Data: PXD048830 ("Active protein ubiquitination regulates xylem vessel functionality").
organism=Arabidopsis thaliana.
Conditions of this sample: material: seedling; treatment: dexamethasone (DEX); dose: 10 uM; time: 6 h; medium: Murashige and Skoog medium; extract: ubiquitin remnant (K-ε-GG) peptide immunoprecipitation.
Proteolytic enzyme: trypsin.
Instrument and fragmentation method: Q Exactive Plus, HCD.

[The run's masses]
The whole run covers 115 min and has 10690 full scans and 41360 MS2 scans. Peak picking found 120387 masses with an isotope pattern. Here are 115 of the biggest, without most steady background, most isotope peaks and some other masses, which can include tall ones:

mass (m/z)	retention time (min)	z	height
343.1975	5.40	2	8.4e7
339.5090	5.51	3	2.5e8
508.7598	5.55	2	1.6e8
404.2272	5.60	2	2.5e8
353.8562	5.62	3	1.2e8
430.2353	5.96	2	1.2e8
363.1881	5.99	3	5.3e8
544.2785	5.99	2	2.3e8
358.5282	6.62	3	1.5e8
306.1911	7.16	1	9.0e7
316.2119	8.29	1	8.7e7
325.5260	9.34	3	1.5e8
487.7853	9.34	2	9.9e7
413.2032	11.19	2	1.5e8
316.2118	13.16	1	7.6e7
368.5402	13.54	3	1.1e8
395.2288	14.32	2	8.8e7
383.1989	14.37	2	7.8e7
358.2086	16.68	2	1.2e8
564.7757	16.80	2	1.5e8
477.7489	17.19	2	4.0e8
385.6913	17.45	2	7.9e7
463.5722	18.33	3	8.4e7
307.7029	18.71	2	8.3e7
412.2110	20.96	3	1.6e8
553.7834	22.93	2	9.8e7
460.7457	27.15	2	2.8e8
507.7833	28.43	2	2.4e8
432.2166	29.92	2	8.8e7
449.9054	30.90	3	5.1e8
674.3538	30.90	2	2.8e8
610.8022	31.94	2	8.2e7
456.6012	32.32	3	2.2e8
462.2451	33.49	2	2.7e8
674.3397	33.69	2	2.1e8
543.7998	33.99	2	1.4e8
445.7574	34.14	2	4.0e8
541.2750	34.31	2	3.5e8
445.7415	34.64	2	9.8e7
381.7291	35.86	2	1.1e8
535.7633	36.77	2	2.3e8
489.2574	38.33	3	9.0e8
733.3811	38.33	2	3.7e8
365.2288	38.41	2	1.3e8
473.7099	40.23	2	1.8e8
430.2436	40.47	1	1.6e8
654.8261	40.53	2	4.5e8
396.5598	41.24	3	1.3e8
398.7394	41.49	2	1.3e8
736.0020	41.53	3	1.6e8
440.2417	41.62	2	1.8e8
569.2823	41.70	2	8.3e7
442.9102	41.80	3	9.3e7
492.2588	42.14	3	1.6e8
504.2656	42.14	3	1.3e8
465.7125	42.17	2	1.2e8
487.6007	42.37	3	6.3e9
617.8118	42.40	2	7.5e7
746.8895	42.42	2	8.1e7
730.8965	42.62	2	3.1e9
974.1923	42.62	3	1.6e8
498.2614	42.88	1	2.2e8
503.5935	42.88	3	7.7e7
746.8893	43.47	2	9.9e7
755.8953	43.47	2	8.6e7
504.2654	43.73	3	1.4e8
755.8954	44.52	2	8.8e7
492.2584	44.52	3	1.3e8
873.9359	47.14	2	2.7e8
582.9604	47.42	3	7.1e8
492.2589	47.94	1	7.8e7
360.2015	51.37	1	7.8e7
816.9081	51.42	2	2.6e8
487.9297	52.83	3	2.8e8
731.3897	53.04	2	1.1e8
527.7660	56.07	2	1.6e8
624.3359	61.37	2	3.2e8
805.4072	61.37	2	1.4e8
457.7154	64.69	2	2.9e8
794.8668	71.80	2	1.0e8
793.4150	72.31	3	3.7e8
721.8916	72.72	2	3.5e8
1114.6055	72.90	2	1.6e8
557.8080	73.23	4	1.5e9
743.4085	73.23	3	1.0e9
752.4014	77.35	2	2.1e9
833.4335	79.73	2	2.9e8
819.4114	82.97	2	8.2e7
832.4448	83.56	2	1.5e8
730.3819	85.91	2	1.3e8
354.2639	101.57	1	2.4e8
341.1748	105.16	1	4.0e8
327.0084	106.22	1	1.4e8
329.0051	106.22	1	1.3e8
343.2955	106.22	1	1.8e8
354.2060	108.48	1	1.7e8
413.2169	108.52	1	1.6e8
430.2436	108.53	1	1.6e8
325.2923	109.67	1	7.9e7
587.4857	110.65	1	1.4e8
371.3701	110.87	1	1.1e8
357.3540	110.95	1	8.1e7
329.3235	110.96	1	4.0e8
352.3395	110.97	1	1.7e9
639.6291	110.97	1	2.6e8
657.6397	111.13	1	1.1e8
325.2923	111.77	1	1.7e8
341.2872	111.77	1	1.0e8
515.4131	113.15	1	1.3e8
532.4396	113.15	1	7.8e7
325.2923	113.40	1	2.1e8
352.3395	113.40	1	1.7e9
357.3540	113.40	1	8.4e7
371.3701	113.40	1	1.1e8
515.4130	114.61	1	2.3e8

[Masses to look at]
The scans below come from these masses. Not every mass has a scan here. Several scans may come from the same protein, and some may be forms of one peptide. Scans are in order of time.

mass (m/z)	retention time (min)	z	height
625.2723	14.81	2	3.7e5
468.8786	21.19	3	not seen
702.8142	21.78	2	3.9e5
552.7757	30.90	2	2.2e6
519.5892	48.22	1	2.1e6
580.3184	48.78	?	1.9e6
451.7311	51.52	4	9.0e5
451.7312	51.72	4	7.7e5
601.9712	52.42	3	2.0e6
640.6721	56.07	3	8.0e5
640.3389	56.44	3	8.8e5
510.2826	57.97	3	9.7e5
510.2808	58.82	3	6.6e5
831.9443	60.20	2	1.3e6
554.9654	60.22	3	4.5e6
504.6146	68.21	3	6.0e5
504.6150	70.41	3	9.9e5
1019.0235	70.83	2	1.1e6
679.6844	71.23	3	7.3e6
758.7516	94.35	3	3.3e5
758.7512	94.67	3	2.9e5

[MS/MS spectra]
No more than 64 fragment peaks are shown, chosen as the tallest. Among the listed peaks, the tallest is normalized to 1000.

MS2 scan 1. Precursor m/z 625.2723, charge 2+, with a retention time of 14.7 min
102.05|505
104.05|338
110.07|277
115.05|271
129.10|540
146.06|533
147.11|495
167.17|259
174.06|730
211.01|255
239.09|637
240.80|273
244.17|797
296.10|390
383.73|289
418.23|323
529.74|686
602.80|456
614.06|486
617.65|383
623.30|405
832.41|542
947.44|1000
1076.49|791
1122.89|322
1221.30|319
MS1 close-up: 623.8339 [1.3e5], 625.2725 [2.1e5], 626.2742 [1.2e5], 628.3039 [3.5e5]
Candidate sequences:
- [Acetyl]-MEDDGK[GG]SSPK	99%
Explained peaks: 102.05 is Imm-E | 104.05 is Imm-M | 129.10 is y1-H2O | 146.06 is a1 | 147.11 is y1 | 174.06 is b1 | 244.17 is y2 | 418.23 is y4 | 529.74 is y9-H2O++ | 832.41 is y7 | 947.44 is y8 | 1076.49 is y9

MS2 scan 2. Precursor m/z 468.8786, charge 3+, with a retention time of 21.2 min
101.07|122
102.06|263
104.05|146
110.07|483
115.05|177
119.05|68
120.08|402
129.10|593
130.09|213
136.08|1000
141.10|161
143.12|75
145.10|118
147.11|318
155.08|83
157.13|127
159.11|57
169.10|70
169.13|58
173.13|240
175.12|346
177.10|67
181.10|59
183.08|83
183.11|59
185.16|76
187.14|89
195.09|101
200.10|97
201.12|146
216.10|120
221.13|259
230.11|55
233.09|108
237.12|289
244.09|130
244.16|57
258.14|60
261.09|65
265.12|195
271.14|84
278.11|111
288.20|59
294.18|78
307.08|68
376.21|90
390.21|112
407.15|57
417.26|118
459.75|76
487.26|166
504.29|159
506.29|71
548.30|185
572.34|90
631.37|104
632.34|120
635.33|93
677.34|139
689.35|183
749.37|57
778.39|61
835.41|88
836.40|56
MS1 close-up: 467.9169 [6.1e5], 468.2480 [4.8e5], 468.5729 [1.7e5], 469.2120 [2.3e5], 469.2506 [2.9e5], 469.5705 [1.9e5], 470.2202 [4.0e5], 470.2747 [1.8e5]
Candidate sequences:
- YNEYGTEMK[GG]R	99%
Explained peaks: 102.06 is Imm-E | 104.05 is Imm-M | 136.08 is Imm-Y | 175.12 is y1 | 261.09 is b2-NH3 | 278.11 is b2 | 407.15 is b3 | 417.26 is y2 | 548.30 is y3 | 677.34 is y4 | 778.39 is y5 | 835.41 is y6

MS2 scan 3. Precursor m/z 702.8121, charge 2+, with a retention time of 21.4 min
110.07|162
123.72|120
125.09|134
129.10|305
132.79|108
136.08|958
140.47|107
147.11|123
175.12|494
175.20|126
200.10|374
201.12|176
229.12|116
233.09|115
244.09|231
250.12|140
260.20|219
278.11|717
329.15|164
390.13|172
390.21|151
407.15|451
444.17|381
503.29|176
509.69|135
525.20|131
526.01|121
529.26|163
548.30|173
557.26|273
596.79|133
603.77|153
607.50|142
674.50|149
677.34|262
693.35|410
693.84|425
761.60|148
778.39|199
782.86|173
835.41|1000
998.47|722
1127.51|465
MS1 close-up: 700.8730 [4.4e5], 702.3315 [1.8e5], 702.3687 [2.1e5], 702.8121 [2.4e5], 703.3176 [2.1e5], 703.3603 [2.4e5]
Same neutral mass as scan 2, at another charge and at about the same time. The peaks in common include scan 2's b2, b3, y1, y3, y4, y5 and y6.
Candidate sequences:
- YNEYGTEMK[GG]R	99%
Explained peaks: 136.08 is Imm-Y | 175.12 is y1 | 244.09 is internal NE | 250.12 is a2 | 278.11 is b2 | 390.13 is b3-NH3 | 407.15 is b3 | 548.30 is y3 | 677.34 is y4 | 778.39 is y5 | 835.41 is y6 | 998.47 is y7 | 1127.51 is y8

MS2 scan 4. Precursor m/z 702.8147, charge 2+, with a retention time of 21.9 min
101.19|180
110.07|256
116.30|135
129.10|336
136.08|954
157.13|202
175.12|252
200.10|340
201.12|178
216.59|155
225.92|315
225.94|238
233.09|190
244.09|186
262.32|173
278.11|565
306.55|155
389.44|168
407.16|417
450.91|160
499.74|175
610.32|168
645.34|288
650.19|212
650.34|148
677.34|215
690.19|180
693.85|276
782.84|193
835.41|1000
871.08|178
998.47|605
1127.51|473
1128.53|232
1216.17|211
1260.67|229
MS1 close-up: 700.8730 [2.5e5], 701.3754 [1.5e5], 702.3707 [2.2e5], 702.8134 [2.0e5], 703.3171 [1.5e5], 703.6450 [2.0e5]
The same neutral mass as scan 2, at another charge. The peaks in common include scan 2's b2, b3, y1, y4 and y6.
Candidate sequences:
- YNEYGTEMK[GG]R	99%
Explained peaks: 136.08 is Imm-Y | 175.12 is y1 | 244.09 is internal NE | 278.11 is b2 | 407.16 is b3 | 499.74 is y7++ | 677.34 is y4 | 835.41 is y6 | 998.47 is y7 | 1127.51 is y8

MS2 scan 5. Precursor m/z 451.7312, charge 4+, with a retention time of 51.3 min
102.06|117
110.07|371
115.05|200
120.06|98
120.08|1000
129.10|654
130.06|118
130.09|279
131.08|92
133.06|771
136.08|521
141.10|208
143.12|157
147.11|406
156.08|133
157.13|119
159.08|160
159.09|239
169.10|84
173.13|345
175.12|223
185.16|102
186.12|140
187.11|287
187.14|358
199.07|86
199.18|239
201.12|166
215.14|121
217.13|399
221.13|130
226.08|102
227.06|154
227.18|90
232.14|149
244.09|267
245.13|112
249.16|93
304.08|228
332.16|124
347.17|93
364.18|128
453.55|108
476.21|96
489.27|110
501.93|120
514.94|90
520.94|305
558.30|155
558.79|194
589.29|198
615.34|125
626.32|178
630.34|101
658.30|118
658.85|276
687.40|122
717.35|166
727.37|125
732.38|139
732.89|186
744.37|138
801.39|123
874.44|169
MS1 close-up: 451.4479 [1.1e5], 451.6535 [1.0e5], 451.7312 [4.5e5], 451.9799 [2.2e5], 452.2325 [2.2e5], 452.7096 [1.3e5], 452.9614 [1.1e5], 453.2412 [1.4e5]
Candidate sequences:
- DQPFSIK[GG]FTHENVK	99%
Explained peaks: 102.06 is Imm-E | 110.07 is Imm-H | 120.08 is Imm-F | 129.10 is y1-H2O | 130.09 is y1-NH3 | 147.11 is y1 | 226.08 is b2-H2O | 227.06 is b2-NH3 | 244.09 is b2 | 332.16 is internal PFS | 364.18 is y6++ | 489.27 is y4 | 520.94 is y12+++ | 558.79 is y8++ | 615.34 is y9++ | 626.32 is y5 | 658.85 is y10++ | 727.37 is y6 | 732.38 is y11++ | 732.89 is y11++ 13C | 874.44 is y7

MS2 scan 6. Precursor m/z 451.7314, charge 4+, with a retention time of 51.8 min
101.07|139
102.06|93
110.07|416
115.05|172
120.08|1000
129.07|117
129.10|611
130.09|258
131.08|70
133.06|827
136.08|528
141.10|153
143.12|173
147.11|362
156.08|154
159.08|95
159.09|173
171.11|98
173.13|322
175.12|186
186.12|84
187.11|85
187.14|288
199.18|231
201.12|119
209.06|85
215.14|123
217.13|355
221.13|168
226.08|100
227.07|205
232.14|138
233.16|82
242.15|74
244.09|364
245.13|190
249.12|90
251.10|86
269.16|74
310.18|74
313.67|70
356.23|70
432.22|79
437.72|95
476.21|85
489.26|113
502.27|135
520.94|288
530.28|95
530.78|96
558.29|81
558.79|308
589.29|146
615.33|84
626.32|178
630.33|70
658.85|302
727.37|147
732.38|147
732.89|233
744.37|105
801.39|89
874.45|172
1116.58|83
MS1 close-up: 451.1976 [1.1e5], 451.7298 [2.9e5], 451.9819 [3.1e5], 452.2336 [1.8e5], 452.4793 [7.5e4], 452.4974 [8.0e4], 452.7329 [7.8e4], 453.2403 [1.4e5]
The same precursor as scan 5. Shared peaks include scan 5's y5, y6, y7, y8++, y9++, y10++, y11++ and y12+++.
Candidate sequences:
- DQPFSIK[GG]FTHENVK	99%
Explained peaks: 101.07 is Imm-Q | 102.06 is Imm-E | 110.07 is Imm-H | 120.08 is Imm-F | 129.10 is y1-H2O | 130.09 is y1-NH3 | 147.11 is y1 | 226.08 is b2-H2O | 227.07 is b2-NH3 | 244.09 is b2 | 313.67 is y5++ | 437.72 is y7++ | 489.26 is y4 | 520.94 is y12+++ | 558.79 is y8++ | 615.33 is y9++ | 626.32 is y5 | 658.85 is y10++ | 727.37 is y6 | 732.38 is y11++ | 732.89 is y11++ 13C | 874.45 is y7 | 1116.58 is y8

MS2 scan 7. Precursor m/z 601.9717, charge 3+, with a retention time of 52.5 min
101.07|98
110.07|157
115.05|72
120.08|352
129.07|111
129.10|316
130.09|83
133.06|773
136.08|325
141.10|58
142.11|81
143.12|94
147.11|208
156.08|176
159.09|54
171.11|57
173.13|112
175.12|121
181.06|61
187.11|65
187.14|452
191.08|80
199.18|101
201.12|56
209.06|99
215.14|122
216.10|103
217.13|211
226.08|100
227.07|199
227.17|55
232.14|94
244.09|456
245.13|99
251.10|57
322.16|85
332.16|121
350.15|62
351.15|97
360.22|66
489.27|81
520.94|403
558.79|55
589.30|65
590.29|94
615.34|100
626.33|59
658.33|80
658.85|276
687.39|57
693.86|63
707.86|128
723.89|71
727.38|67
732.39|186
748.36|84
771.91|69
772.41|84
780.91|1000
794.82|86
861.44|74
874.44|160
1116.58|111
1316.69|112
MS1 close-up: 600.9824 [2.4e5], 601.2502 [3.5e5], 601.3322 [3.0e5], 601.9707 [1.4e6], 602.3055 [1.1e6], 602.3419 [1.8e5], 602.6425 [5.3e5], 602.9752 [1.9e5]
The same neutral mass as scan 5, in a different charge state. Shared peaks include that scan's y5, y6, y7, y8++, y9++, y10++, y11++ and y12+++.
Candidate sequences:
- DQPFSIK[GG]FTHENVK	99%
Explained peaks: 101.07 is Imm-Q | 110.07 is Imm-H | 120.08 is Imm-F | 129.10 is y1-H2O | 130.09 is y1-NH3 | 147.11 is y1 | 173.13 is internal SI-CO | 201.12 is internal SI | 216.10 is a2 | 217.13 is internal PF-CO | 226.08 is b2-H2O | 227.07 is b2-NH3 | 244.09 is b2 | 245.13 is internal PF | 332.16 is internal PFS | 360.22 is y3 | 489.27 is y4 | 520.94 is y12+++ | 558.79 is y8++ | 615.34 is y9++ | 626.33 is y5 | 658.33 is b10++ | 658.85 is y10++ | 687.39 is internal PFSIK[GG] | 727.38 is y6 | 732.39 is y11++ | 771.91 is y12-H2O++ | 772.41 is y12-NH3++ | 780.91 is y12++ | 874.44 is y7 | 1116.58 is y8 | 1316.69 is y10

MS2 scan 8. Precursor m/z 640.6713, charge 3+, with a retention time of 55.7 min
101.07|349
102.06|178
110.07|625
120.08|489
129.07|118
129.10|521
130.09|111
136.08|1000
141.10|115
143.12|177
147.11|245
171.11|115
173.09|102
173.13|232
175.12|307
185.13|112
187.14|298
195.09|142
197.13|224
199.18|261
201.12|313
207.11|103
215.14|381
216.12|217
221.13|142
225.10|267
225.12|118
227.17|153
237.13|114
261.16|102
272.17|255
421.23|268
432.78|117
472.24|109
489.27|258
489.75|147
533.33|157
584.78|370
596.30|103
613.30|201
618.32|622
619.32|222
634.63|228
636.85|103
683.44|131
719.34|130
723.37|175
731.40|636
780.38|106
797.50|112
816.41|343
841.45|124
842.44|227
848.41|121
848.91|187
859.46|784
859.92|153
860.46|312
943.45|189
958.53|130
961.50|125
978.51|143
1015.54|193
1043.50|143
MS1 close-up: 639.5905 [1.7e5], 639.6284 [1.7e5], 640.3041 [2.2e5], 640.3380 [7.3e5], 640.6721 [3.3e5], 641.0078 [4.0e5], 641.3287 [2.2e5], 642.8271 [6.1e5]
Candidate sequences:
- EIK[GG]GAQYGVQLENTVR picked at isotope +1	90%
Explained peaks: 101.07 is Imm-Q | 102.06 is a1 | 136.08 is Imm-Y | 175.12 is y1 | 215.14 is a2 | 225.12 is b2-H2O | 421.23 is y7-H2O++ | 472.24 is b8-H2O++ | 489.27 is y4 | 596.30 is b5-NH3 | 618.32 is y5 | 723.37 is b6-H2O | 731.40 is y6 | 841.45 is y7-H2O | 842.44 is y7-NH3 | 859.46 is y7 | 943.45 is b8-H2O | 958.53 is y8 | 1015.54 is y9

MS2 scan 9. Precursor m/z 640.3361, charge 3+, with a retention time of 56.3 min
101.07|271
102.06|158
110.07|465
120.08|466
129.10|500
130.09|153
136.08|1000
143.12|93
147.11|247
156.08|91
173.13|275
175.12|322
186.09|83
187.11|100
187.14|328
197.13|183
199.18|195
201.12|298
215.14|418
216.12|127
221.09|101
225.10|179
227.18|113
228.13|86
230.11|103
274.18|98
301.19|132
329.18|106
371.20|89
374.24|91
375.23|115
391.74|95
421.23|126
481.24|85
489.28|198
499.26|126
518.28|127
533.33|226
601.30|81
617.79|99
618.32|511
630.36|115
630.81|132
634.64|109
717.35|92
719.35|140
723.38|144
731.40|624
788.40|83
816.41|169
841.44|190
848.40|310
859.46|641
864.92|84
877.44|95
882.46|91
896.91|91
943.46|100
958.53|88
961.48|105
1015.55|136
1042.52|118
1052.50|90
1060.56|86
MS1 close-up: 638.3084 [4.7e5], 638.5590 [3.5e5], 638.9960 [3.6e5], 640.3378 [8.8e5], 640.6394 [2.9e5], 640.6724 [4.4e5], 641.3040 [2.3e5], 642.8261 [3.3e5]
Candidate sequences:
- EIK[GG]GAQYGVQLENTVR	99%
Explained peaks: 101.07 is Imm-Q | 102.06 is a1 | 136.08 is Imm-Y | 173.13 is internal TV-CO | 175.12 is y1 | 201.12 is internal TV | 215.14 is a2 | 221.09 is internal YG | 228.13 is internal VQ | 274.18 is y2 | 371.20 is b6++ | 375.23 is y3 | 421.23 is y7-H2O++ | 481.24 is b8++ | 489.28 is y4 | 499.26 is internal K[GG]GAQ | 601.30 is y5-NH3 | 618.32 is y5 | 723.38 is b6-H2O | 731.40 is y6 | 841.44 is y7-H2O | 859.46 is y7 | 943.46 is b8-H2O | 958.53 is y8 | 961.48 is b8 | 1015.55 is y9 | 1042.52 is b9-H2O | 1060.56 is b9

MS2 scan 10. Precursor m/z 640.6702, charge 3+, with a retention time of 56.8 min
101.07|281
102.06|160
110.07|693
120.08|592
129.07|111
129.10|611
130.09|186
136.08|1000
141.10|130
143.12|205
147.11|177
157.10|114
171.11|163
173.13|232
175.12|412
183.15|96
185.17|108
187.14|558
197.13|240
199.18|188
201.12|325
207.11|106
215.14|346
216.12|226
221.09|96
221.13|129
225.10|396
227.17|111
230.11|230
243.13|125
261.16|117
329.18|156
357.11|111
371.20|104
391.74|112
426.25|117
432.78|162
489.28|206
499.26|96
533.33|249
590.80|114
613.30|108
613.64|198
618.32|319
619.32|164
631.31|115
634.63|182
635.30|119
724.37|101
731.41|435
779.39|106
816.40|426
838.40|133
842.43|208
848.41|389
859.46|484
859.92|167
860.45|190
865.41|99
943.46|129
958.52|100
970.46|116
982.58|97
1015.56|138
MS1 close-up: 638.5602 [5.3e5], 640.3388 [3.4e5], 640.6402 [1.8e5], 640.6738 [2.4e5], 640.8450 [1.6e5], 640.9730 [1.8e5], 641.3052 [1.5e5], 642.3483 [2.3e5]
Candidate sequences:
- EIK[GG]GAQYGVQLENTVR picked at isotope +1	98%
Explained peaks: 101.07 is Imm-Q | 102.06 is a1 | 136.08 is Imm-Y | 175.12 is y1 | 215.14 is a2 | 243.13 is b2 | 371.20 is b6++ | 489.28 is y4 | 499.26 is internal K[GG]GAQ | 618.32 is y5 | 731.41 is y6 | 842.43 is y7-NH3 | 859.46 is y7 | 943.46 is b8-H2O | 958.52 is y8 | 1015.56 is y9

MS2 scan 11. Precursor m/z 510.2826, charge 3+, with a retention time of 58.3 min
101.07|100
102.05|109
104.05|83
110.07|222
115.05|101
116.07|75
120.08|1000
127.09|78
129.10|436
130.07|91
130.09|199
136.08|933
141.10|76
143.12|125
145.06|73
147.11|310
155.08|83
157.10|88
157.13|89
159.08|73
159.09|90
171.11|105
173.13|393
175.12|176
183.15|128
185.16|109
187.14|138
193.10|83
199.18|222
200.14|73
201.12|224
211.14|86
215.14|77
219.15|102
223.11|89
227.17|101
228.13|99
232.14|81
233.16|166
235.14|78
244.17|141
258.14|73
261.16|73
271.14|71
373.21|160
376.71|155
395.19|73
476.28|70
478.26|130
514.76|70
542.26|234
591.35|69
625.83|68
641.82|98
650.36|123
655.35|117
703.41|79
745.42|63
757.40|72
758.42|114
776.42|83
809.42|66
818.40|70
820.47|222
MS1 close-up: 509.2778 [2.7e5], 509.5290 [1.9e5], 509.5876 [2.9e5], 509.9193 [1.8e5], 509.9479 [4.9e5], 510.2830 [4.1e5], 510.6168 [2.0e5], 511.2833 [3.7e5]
Candidate sequences:
- LSK[GG]LYGPIFTM[Oxidation]K picked at isotope +1	99%
Explained peaks: 104.05 is Imm-M | 120.08 is Imm-F | 127.09 is internal GP-CO | 129.10 is y1-H2O | 130.09 is y1-NH3 | 136.08 is Imm-Y | 147.11 is y1 | 155.08 is internal GP | 173.13 is a2 | 183.15 is internal PI-CO | 201.12 is b2 | 211.14 is internal PI | 233.16 is internal IF-CO | 261.16 is internal IF | 376.71 is y6++ | 395.19 is y3 | 478.26 is y4-CH4SO | 542.26 is y4 | 591.35 is y5-CH4SO | 655.35 is y5 | 745.42 is y7-CH4SO | 758.42 is b6-H2O | 776.42 is b6 | 809.42 is y7

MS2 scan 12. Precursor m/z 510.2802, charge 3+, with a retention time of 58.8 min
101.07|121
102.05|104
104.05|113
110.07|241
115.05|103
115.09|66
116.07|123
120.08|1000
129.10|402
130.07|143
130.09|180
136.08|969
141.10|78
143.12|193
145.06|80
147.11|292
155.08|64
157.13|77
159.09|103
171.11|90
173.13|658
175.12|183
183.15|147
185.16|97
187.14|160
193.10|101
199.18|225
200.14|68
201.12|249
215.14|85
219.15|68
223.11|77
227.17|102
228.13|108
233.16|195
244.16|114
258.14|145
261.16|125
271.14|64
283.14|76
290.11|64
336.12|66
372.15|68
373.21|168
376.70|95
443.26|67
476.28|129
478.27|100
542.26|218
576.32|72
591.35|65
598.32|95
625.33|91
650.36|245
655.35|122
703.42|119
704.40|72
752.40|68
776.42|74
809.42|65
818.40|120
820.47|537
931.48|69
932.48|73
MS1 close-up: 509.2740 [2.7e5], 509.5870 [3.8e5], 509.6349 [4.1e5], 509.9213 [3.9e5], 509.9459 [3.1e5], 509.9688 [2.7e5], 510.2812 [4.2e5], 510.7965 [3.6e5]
Candidate sequences:
- LSK[GG]LYGPIFTM[Oxidation]K picked at isotope +1	99%
Explained peaks: 104.05 is Imm-M | 120.08 is Imm-F | 129.10 is y1-H2O | 130.09 is y1-NH3 | 136.08 is Imm-Y | 147.11 is y1 | 173.13 is a2 | 201.12 is b2 | 376.70 is y6++ | 443.26 is b3 | 478.27 is y4-CH4SO | 542.26 is y4 | 576.32 is internal K[GG]LYG | 591.35 is y5-CH4SO | 655.35 is y5 | 752.40 is y6 | 776.42 is b6 | 809.42 is y7

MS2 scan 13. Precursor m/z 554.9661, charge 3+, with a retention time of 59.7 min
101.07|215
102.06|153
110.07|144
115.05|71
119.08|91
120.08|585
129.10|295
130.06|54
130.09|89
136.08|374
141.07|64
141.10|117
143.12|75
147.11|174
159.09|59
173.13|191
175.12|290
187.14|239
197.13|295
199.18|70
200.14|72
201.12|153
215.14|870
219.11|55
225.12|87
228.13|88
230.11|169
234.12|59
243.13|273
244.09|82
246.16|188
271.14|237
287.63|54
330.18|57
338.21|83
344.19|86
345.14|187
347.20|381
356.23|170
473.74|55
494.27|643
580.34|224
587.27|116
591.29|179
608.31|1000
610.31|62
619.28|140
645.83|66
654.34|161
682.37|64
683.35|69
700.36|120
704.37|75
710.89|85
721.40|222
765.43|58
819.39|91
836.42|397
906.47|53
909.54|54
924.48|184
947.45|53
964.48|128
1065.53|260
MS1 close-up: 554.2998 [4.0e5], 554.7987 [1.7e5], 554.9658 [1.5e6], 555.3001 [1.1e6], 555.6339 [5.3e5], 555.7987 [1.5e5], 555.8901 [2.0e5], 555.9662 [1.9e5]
Candidate sequences:
- ELLK[GG]TQDLNFTAR	99%
Explained peaks: 101.07 is Imm-Q | 102.06 is a1 | 120.08 is Imm-F | 175.12 is y1 | 200.14 is internal LN-CO | 215.14 is a2 | 225.12 is b2-H2O | 228.13 is internal LN | 230.11 is internal TQ | 243.13 is b2 | 244.09 is internal QD | 246.16 is y2 | 330.18 is y3-NH3 | 338.21 is b3-H2O | 344.19 is internal K[GG]T | 345.14 is internal TQD | 347.20 is y3 | 356.23 is internal LK[GG] | 473.74 is y8-H2O++ | 494.27 is y4 | 580.34 is b4-H2O | 587.27 is internal K[GG]TQD | 591.29 is y5-NH3 | 608.31 is y5 | 645.83 is y10-NH3++ | 654.34 is y10++ | 700.36 is b11-H2O++ | 704.37 is y6-NH3 | 710.89 is y11++ | 721.40 is y6 | 819.39 is y7-NH3 | 836.42 is y7 | 924.48 is b7-H2O | 947.45 is y8-NH3 | 964.48 is y8 | 1065.53 is y9

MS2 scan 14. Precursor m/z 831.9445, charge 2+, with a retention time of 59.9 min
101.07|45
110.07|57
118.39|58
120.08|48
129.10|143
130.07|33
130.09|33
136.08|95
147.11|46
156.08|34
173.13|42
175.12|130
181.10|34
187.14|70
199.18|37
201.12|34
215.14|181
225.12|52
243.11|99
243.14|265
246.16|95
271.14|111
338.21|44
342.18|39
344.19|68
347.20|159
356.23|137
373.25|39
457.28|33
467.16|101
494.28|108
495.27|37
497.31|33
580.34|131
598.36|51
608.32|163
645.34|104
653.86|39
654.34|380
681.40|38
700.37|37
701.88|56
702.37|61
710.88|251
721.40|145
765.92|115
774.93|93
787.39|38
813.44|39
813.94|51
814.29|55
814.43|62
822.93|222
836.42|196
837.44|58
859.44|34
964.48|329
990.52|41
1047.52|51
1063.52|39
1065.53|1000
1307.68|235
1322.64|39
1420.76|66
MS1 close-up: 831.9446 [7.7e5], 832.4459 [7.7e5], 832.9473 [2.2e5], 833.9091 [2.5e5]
Same neutral mass as scan 13, at another charge and at about the same time. The peaks in common include that scan's y4, y5, y6, y7, y8, y9, y10++ and y11++.
Candidate sequences:
- ELLK[GG]TQDLNFTAR	99%
Explained peaks: 101.07 is Imm-Q | 120.08 is Imm-F | 175.12 is y1 | 215.14 is a2 | 225.12 is b2-H2O | 243.14 is b2 | 246.16 is y2 | 338.21 is b3-H2O | 344.19 is internal K[GG]T | 347.20 is y3 | 356.23 is internal LK[GG] | 457.28 is internal LK[GG]T | 494.28 is y4 | 580.34 is b4-H2O | 598.36 is b4 | 608.32 is y5 | 645.34 is y10-H2O++ | 654.34 is y10++ | 681.40 is b5-H2O | 700.37 is b11-H2O++ | 701.88 is y11-H2O++ | 702.37 is y11-NH3++ | 710.88 is y11++ | 721.40 is y6 | 822.93 is p-H2O++ | 836.42 is y7 | 964.48 is y8 | 1047.52 is y9-H2O | 1065.53 is y9 | 1307.68 is y10 | 1420.76 is y11

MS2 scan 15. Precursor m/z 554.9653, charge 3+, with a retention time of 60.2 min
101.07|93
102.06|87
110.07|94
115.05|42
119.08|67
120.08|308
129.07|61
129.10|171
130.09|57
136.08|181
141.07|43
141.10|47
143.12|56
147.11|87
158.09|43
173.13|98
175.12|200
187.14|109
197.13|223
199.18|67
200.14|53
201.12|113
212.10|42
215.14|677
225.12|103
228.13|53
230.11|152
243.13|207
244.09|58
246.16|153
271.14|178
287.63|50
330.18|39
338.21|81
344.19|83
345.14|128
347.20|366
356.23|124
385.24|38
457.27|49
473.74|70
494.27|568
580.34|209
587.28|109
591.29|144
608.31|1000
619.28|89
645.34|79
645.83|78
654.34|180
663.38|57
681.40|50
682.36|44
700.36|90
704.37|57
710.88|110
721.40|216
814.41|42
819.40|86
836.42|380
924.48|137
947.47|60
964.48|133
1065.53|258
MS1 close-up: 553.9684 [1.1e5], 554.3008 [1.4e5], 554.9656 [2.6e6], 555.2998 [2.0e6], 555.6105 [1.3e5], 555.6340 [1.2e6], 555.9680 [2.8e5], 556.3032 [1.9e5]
The same neutral mass as scan 14, at another charge and at about the same time. The peaks in common include that scan's y4, y5, y6, y7, y8, y9, y10++ and y11++.
Candidate sequences:
- ELLK[GG]TQDLNFTAR	99%
Explained peaks: 101.07 is Imm-Q | 102.06 is a1 | 120.08 is Imm-F | 158.09 is y1-NH3 | 175.12 is y1 | 200.14 is internal LN-CO | 212.10 is internal TQ-H2O | 215.14 is a2 | 225.12 is b2-H2O | 228.13 is internal LN | 230.11 is internal TQ | 243.13 is b2 | 244.09 is internal QD | 246.16 is y2 | 330.18 is y3-NH3 | 338.21 is b3-H2O | 344.19 is internal K[GG]T | 345.14 is internal TQD | 347.20 is y3 | 356.23 is internal LK[GG] | 457.27 is internal LK[GG]T | 473.74 is y8-H2O++ | 494.27 is y4 | 580.34 is b4-H2O | 587.28 is internal K[GG]TQD | 591.29 is y5-NH3 | 608.31 is y5 | 645.34 is y10-H2O++ | 645.83 is y10-NH3++ | 654.34 is y10++ | 681.40 is b5-H2O | 700.36 is b11-H2O++ | 704.37 is y6-NH3 | 710.88 is y11++ | 721.40 is y6 | 819.40 is y7-NH3 | 836.42 is y7 | 924.48 is b7-H2O | 964.48 is y8 | 1065.53 is y9

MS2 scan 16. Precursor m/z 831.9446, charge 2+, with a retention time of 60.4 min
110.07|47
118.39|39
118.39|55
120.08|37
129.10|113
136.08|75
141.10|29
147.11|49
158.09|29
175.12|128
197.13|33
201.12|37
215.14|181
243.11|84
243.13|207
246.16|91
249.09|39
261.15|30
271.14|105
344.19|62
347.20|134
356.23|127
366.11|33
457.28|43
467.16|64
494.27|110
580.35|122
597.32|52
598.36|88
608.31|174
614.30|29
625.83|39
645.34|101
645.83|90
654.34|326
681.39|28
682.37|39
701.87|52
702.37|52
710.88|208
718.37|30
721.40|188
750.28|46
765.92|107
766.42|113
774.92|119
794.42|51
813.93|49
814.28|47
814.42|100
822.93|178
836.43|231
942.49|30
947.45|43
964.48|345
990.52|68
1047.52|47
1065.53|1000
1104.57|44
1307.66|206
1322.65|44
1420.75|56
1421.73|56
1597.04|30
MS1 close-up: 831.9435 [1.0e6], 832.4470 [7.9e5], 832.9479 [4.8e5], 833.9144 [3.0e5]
The same precursor as scan 14. Shared peaks include scan 14's y6, y7, y8, y9, y10, y10++, y11 and y11++.
Candidate sequences:
- ELLK[GG]TQDLNFTAR	99%
Explained peaks: 120.08 is Imm-F | 158.09 is y1-NH3 | 175.12 is y1 | 215.14 is a2 | 243.13 is b2 | 246.16 is y2 | 344.19 is internal K[GG]T | 347.20 is y3 | 356.23 is internal LK[GG] | 457.28 is internal LK[GG]T | 494.27 is y4 | 580.35 is b4-H2O | 598.36 is b4 | 608.31 is y5 | 645.34 is y10-H2O++ | 645.83 is y10-NH3++ | 654.34 is y10++ | 681.39 is b5-H2O | 682.37 is b5-NH3 | 701.87 is y11-H2O++ | 702.37 is y11-NH3++ | 710.88 is y11++ | 721.40 is y6 | 822.93 is p-H2O++ | 836.43 is y7 | 942.49 is b7 | 947.45 is y8-NH3 | 964.48 is y8 | 1047.52 is y9-H2O | 1065.53 is y9 | 1307.66 is y10 | 1420.75 is y11

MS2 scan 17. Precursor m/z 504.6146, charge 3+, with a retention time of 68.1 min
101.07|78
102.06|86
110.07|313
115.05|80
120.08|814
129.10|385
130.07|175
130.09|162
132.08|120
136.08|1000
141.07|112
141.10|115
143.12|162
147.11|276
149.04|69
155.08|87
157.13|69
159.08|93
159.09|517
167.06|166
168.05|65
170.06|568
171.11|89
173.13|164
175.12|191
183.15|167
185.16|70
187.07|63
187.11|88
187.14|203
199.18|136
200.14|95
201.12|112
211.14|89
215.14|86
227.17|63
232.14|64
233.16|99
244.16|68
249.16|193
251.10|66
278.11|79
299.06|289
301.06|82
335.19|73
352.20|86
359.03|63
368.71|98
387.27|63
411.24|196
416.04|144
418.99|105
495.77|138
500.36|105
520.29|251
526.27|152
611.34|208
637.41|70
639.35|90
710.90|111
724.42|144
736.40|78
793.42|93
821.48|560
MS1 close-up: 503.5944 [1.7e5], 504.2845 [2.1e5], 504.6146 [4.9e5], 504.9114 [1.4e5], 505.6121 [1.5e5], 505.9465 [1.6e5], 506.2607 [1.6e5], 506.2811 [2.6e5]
Candidate sequences:
- LSK[GG]LYGPIFTMK	99%
Explained peaks: 120.08 is Imm-F | 129.10 is y1-H2O | 130.09 is y1-NH3 | 136.08 is Imm-Y | 147.11 is y1 | 173.13 is a2 | 201.12 is b2 | 368.71 is y6++ | 526.27 is y4 | 639.35 is y5 | 736.40 is y6 | 793.42 is y7

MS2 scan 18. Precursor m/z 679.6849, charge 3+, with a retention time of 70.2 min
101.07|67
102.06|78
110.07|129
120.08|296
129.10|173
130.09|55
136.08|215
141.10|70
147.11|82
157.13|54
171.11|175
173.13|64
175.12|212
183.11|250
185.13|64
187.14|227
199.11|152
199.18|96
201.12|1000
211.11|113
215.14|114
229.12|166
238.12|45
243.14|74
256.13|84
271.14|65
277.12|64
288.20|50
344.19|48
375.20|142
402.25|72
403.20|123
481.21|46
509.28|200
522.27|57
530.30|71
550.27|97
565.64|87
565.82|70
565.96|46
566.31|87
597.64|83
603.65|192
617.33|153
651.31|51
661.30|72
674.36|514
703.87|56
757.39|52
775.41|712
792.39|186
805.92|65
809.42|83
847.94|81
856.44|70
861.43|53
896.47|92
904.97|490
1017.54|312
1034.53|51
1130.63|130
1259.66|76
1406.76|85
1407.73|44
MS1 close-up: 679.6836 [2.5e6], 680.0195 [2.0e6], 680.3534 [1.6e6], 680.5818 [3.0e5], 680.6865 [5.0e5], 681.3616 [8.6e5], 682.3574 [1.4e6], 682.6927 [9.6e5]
Candidate sequences:
- EVPTGFFEIK[GG]TGSQNIR	99%
Explained peaks: 101.07 is Imm-Q | 102.06 is a1 | 120.08 is Imm-F | 171.11 is internal PT-CO | 175.12 is y1 | 199.11 is internal PT | 201.12 is a2 | 211.11 is b2-H2O | 229.12 is b2 | 238.12 is internal PTG-H2O | 256.13 is internal PTG | 277.12 is internal FE | 288.20 is y2 | 344.19 is internal K[GG]T | 402.25 is y3 | 403.20 is internal PTGF | 481.21 is internal GFFE | 509.28 is y8++ | 530.30 is y4 | 550.27 is internal PTGFF | 565.82 is y9++ | 603.65 is y15+++ | 617.33 is y5 | 674.36 is y6 | 703.87 is y11++ | 757.39 is y7-H2O | 775.41 is y7 | 805.92 is y13++ | 847.94 is y14-NH3++ | 856.44 is y14++ | 904.97 is y15++ | 1017.54 is y8 | 1130.63 is y9 | 1259.66 is y10

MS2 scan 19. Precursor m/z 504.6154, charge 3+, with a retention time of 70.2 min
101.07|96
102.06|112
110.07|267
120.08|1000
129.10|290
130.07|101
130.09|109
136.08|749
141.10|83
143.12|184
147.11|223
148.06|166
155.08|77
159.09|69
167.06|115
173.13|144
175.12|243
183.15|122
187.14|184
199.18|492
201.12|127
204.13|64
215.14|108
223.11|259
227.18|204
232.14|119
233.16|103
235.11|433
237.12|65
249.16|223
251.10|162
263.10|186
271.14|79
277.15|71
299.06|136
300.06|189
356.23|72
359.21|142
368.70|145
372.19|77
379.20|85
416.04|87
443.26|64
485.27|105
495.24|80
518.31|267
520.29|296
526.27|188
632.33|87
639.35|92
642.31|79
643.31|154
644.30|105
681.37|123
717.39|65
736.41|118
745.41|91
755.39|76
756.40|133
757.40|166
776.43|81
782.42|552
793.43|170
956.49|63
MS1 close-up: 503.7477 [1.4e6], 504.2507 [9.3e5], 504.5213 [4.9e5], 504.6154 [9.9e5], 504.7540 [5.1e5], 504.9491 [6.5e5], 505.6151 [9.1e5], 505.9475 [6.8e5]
The same precursor as scan 17, but 2 min later. The peaks in common include scan 17's b2, y1, y4, y5, y6, y6++ and y7.
Candidate sequences:
- LSK[GG]LYGPIFTMK	99%
Explained peaks: 120.08 is Imm-F | 129.10 is y1-H2O | 130.09 is y1-NH3 | 136.08 is Imm-Y | 147.11 is y1 | 173.13 is a2 | 201.12 is b2 | 368.70 is y6++ | 379.20 is y3 | 443.26 is b3 | 485.27 is b8-NH3++ | 526.27 is y4 | 639.35 is y5 | 736.41 is y6 | 776.43 is b6 | 793.43 is y7 | 956.49 is y8

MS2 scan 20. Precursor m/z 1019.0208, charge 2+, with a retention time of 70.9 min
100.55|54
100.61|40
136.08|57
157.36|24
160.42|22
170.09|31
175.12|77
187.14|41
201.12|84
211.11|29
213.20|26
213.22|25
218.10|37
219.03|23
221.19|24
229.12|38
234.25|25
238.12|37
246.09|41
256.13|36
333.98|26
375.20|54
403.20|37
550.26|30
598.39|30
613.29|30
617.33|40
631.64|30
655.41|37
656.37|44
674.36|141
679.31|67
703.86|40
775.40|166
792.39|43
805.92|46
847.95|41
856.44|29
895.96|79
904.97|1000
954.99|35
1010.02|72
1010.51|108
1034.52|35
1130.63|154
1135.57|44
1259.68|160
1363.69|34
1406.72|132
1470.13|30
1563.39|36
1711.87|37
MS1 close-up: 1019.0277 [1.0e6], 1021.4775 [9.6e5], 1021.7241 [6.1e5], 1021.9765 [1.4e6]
The same neutral mass as scan 18, in a different charge state. Shared peaks include that scan's y6, y7, y9, y10, y11++, y13++, y14++ and y15++.
Candidate sequences:
- EVPTGFFEIK[GG]TGSQNIR	99%
Explained peaks: 175.12 is y1 | 201.12 is a2 | 211.11 is b2-H2O | 229.12 is b2 | 238.12 is internal PTG-H2O | 256.13 is internal PTG | 403.20 is internal PTGF | 550.26 is internal PTGFF | 613.29 is b6-H2O | 617.33 is y5 | 674.36 is y6 | 679.31 is internal PTGFFE | 703.86 is y11++ | 775.40 is y7 | 805.92 is y13++ | 856.44 is y14++ | 895.96 is y15-H2O++ | 904.97 is y15++ | 1010.02 is p-H2O++ | 1010.51 is p-NH3++ | 1130.63 is y9 | 1259.68 is y10 | 1363.69 is b11 | 1406.72 is y11 | 1711.87 is y14

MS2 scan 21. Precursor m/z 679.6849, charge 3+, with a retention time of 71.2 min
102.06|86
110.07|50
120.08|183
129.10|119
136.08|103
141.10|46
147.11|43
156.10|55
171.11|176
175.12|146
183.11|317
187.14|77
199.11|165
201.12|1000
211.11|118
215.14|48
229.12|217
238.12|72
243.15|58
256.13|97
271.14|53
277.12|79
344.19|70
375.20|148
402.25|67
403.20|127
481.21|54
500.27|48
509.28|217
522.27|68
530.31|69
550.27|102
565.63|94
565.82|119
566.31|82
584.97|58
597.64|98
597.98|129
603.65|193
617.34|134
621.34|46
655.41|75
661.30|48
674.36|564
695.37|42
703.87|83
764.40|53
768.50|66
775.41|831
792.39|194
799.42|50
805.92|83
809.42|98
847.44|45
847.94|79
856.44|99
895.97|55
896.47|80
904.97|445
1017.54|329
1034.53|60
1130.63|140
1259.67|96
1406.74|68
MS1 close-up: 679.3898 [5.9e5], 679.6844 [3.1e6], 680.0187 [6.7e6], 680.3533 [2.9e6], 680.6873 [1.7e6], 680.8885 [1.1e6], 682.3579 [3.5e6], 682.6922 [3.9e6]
Same precursor as scan 18. Recurring here: scan 18's y9, y9++, y10, y11++, y13++, y14++, y15++ and y15+++.
Candidate sequences:
- EVPTGFFEIK[GG]TGSQNIR	99%
Explained peaks: 102.06 is a1 | 120.08 is Imm-F | 171.11 is internal PT-CO | 175.12 is y1 | 199.11 is internal PT | 201.12 is a2 | 211.11 is b2-H2O | 229.12 is b2 | 238.12 is internal PTG-H2O | 256.13 is internal PTG | 277.12 is internal FE | 344.19 is internal K[GG]T | 402.25 is y3 | 403.20 is internal PTGF | 481.21 is internal GFFE | 500.27 is y8-H2O++ | 509.28 is y8++ | 530.31 is y4 | 550.27 is internal PTGFF | 565.82 is y9++ | 603.65 is y15+++ | 617.34 is y5 | 621.34 is y10-H2O++ | 674.36 is y6 | 695.37 is y11-NH3++ | 703.87 is y11++ | 775.41 is y7 | 805.92 is y13++ | 847.44 is y14-H2O++ | 847.94 is y14-H2O++ 13C | 856.44 is y14++ | 895.97 is y15-H2O++ | 896.47 is y15-H2O++ 13C | 904.97 is y15++ | 1017.54 is y8 | 1130.63 is y9 | 1259.67 is y10 | 1406.74 is y11

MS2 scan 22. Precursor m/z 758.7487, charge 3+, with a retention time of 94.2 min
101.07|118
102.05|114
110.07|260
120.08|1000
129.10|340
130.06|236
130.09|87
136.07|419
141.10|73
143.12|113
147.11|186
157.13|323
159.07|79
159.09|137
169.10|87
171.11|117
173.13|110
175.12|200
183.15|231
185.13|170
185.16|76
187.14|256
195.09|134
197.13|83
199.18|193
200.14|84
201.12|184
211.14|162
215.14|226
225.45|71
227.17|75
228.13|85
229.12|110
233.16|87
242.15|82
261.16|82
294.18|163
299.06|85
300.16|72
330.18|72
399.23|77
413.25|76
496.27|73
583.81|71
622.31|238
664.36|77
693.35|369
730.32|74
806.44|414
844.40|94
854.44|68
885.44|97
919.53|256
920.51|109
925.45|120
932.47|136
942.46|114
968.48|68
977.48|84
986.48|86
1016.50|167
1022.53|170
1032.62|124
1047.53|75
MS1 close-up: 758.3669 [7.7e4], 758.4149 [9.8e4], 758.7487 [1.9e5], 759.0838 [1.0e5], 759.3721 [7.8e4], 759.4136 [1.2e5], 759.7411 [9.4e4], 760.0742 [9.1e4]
Candidate sequences:
- APNNFGEIVGK[GG]LILAGGVDFK picked at isotope +1	99%
Explained peaks: 102.05 is Imm-E | 120.08 is Imm-F | 129.10 is y1-H2O | 130.09 is y1-NH3 | 141.10 is a2 | 147.11 is y1 | 169.10 is b2 | 242.15 is internal LAG | 294.18 is y2 | 300.16 is internal GEI | 413.25 is internal GK[GG]L | 622.31 is y6 | 664.36 is y18+++ | 693.35 is y7 | 730.32 is b7 | 806.44 is y8 | 919.53 is y9 | 925.45 is b9-NH3 | 942.46 is b9 | 1032.62 is y10

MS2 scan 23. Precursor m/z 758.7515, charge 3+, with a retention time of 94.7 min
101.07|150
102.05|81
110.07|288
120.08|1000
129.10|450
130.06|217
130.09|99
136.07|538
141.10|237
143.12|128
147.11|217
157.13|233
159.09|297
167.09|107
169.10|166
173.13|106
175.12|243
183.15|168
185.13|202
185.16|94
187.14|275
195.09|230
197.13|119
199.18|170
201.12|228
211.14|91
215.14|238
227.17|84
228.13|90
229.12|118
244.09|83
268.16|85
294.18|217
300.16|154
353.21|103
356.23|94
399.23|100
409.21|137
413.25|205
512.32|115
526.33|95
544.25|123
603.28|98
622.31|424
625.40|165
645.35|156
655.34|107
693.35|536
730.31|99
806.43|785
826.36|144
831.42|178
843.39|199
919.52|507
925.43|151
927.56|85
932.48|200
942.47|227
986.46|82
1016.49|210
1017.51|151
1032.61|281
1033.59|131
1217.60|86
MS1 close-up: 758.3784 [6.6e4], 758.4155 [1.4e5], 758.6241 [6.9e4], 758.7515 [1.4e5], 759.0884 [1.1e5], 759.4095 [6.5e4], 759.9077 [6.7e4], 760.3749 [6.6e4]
Candidate sequences:
- APNNFGEIVGK[GG]LILAGGVDFK picked at isotope +1	99%
Explained peaks: 102.05 is Imm-E | 120.08 is Imm-F | 129.10 is y1-H2O | 130.09 is y1-NH3 | 141.10 is a2 | 147.11 is y1 | 157.13 is internal LA-CO | 169.10 is b2 | 185.13 is internal LA | 199.18 is internal LI-CO | 227.17 is internal LI | 294.18 is y2 | 356.23 is internal K[GG]L | 409.21 is y3 | 413.25 is internal GK[GG]L | 512.32 is internal IVGK[GG] | 526.33 is internal GK[GG]LI | 544.25 is b5 | 622.31 is y6 | 693.35 is y7 | 730.31 is b7 | 806.43 is y8 | 826.36 is b8-NH3 | 843.39 is b8 | 919.52 is y9 | 925.43 is b9-NH3 | 942.47 is b9 | 1032.61 is y10

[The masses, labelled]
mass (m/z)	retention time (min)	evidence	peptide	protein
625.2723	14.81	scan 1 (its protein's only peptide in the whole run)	[Acetyl]-MEDDGK[GG]SSPK	At4g13780 (rests on one peptide)
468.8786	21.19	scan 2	YNEYGTEMK[GG]R	CYP83B1
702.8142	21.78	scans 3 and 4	YNEYGTEMK[GG]R	CYP83B1
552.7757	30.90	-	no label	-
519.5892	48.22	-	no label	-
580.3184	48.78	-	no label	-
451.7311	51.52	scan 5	DQPFSIK[GG]FTHENVK	CYP83B1
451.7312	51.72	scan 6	DQPFSIK[GG]FTHENVK	CYP83B1
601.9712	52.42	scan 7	DQPFSIK[GG]FTHENVK	CYP83B1
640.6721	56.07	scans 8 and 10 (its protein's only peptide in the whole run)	EIK[GG]GAQYGVQLENTVR picked at isotope +1	CHI3 (rests on one peptide)
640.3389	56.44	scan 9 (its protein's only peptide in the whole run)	EIK[GG]GAQYGVQLENTVR	CHI3 (rests on one peptide)
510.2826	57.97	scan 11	LSK[GG]LYGPIFTM[Oxidation]K picked at isotope +1	CYP83B1
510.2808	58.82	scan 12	LSK[GG]LYGPIFTM[Oxidation]K picked at isotope +1	CYP83B1
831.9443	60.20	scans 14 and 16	ELLK[GG]TQDLNFTAR	CYP83B1
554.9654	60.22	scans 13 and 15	ELLK[GG]TQDLNFTAR	CYP83B1
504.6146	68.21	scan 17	LSK[GG]LYGPIFTMK	CYP83B1
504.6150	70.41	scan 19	LSK[GG]LYGPIFTMK	CYP83B1
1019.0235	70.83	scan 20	EVPTGFFEIK[GG]TGSQNIR	DOX1
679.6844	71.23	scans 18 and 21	EVPTGFFEIK[GG]TGSQNIR	DOX1
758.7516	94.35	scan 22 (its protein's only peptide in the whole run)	APNNFGEIVGK[GG]LILAGGVDFK picked at isotope +1	EIF(ISO)4G1 (rests on one peptide)
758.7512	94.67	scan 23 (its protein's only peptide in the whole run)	APNNFGEIVGK[GG]LILAGGVDFK picked at isotope +1	EIF(ISO)4G1 (rests on one peptide)

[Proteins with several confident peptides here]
- Scans 2, 3, 4, 5, 6, 7, 11, 12, 13, 14, 15, 16, 17 and 19: 4 peptides of Cytochrome P450 83B1 (CYP83B1, O65782). These scans cover residues 57-68, 85-97, 190-199 and 277-290 of its 499 residues.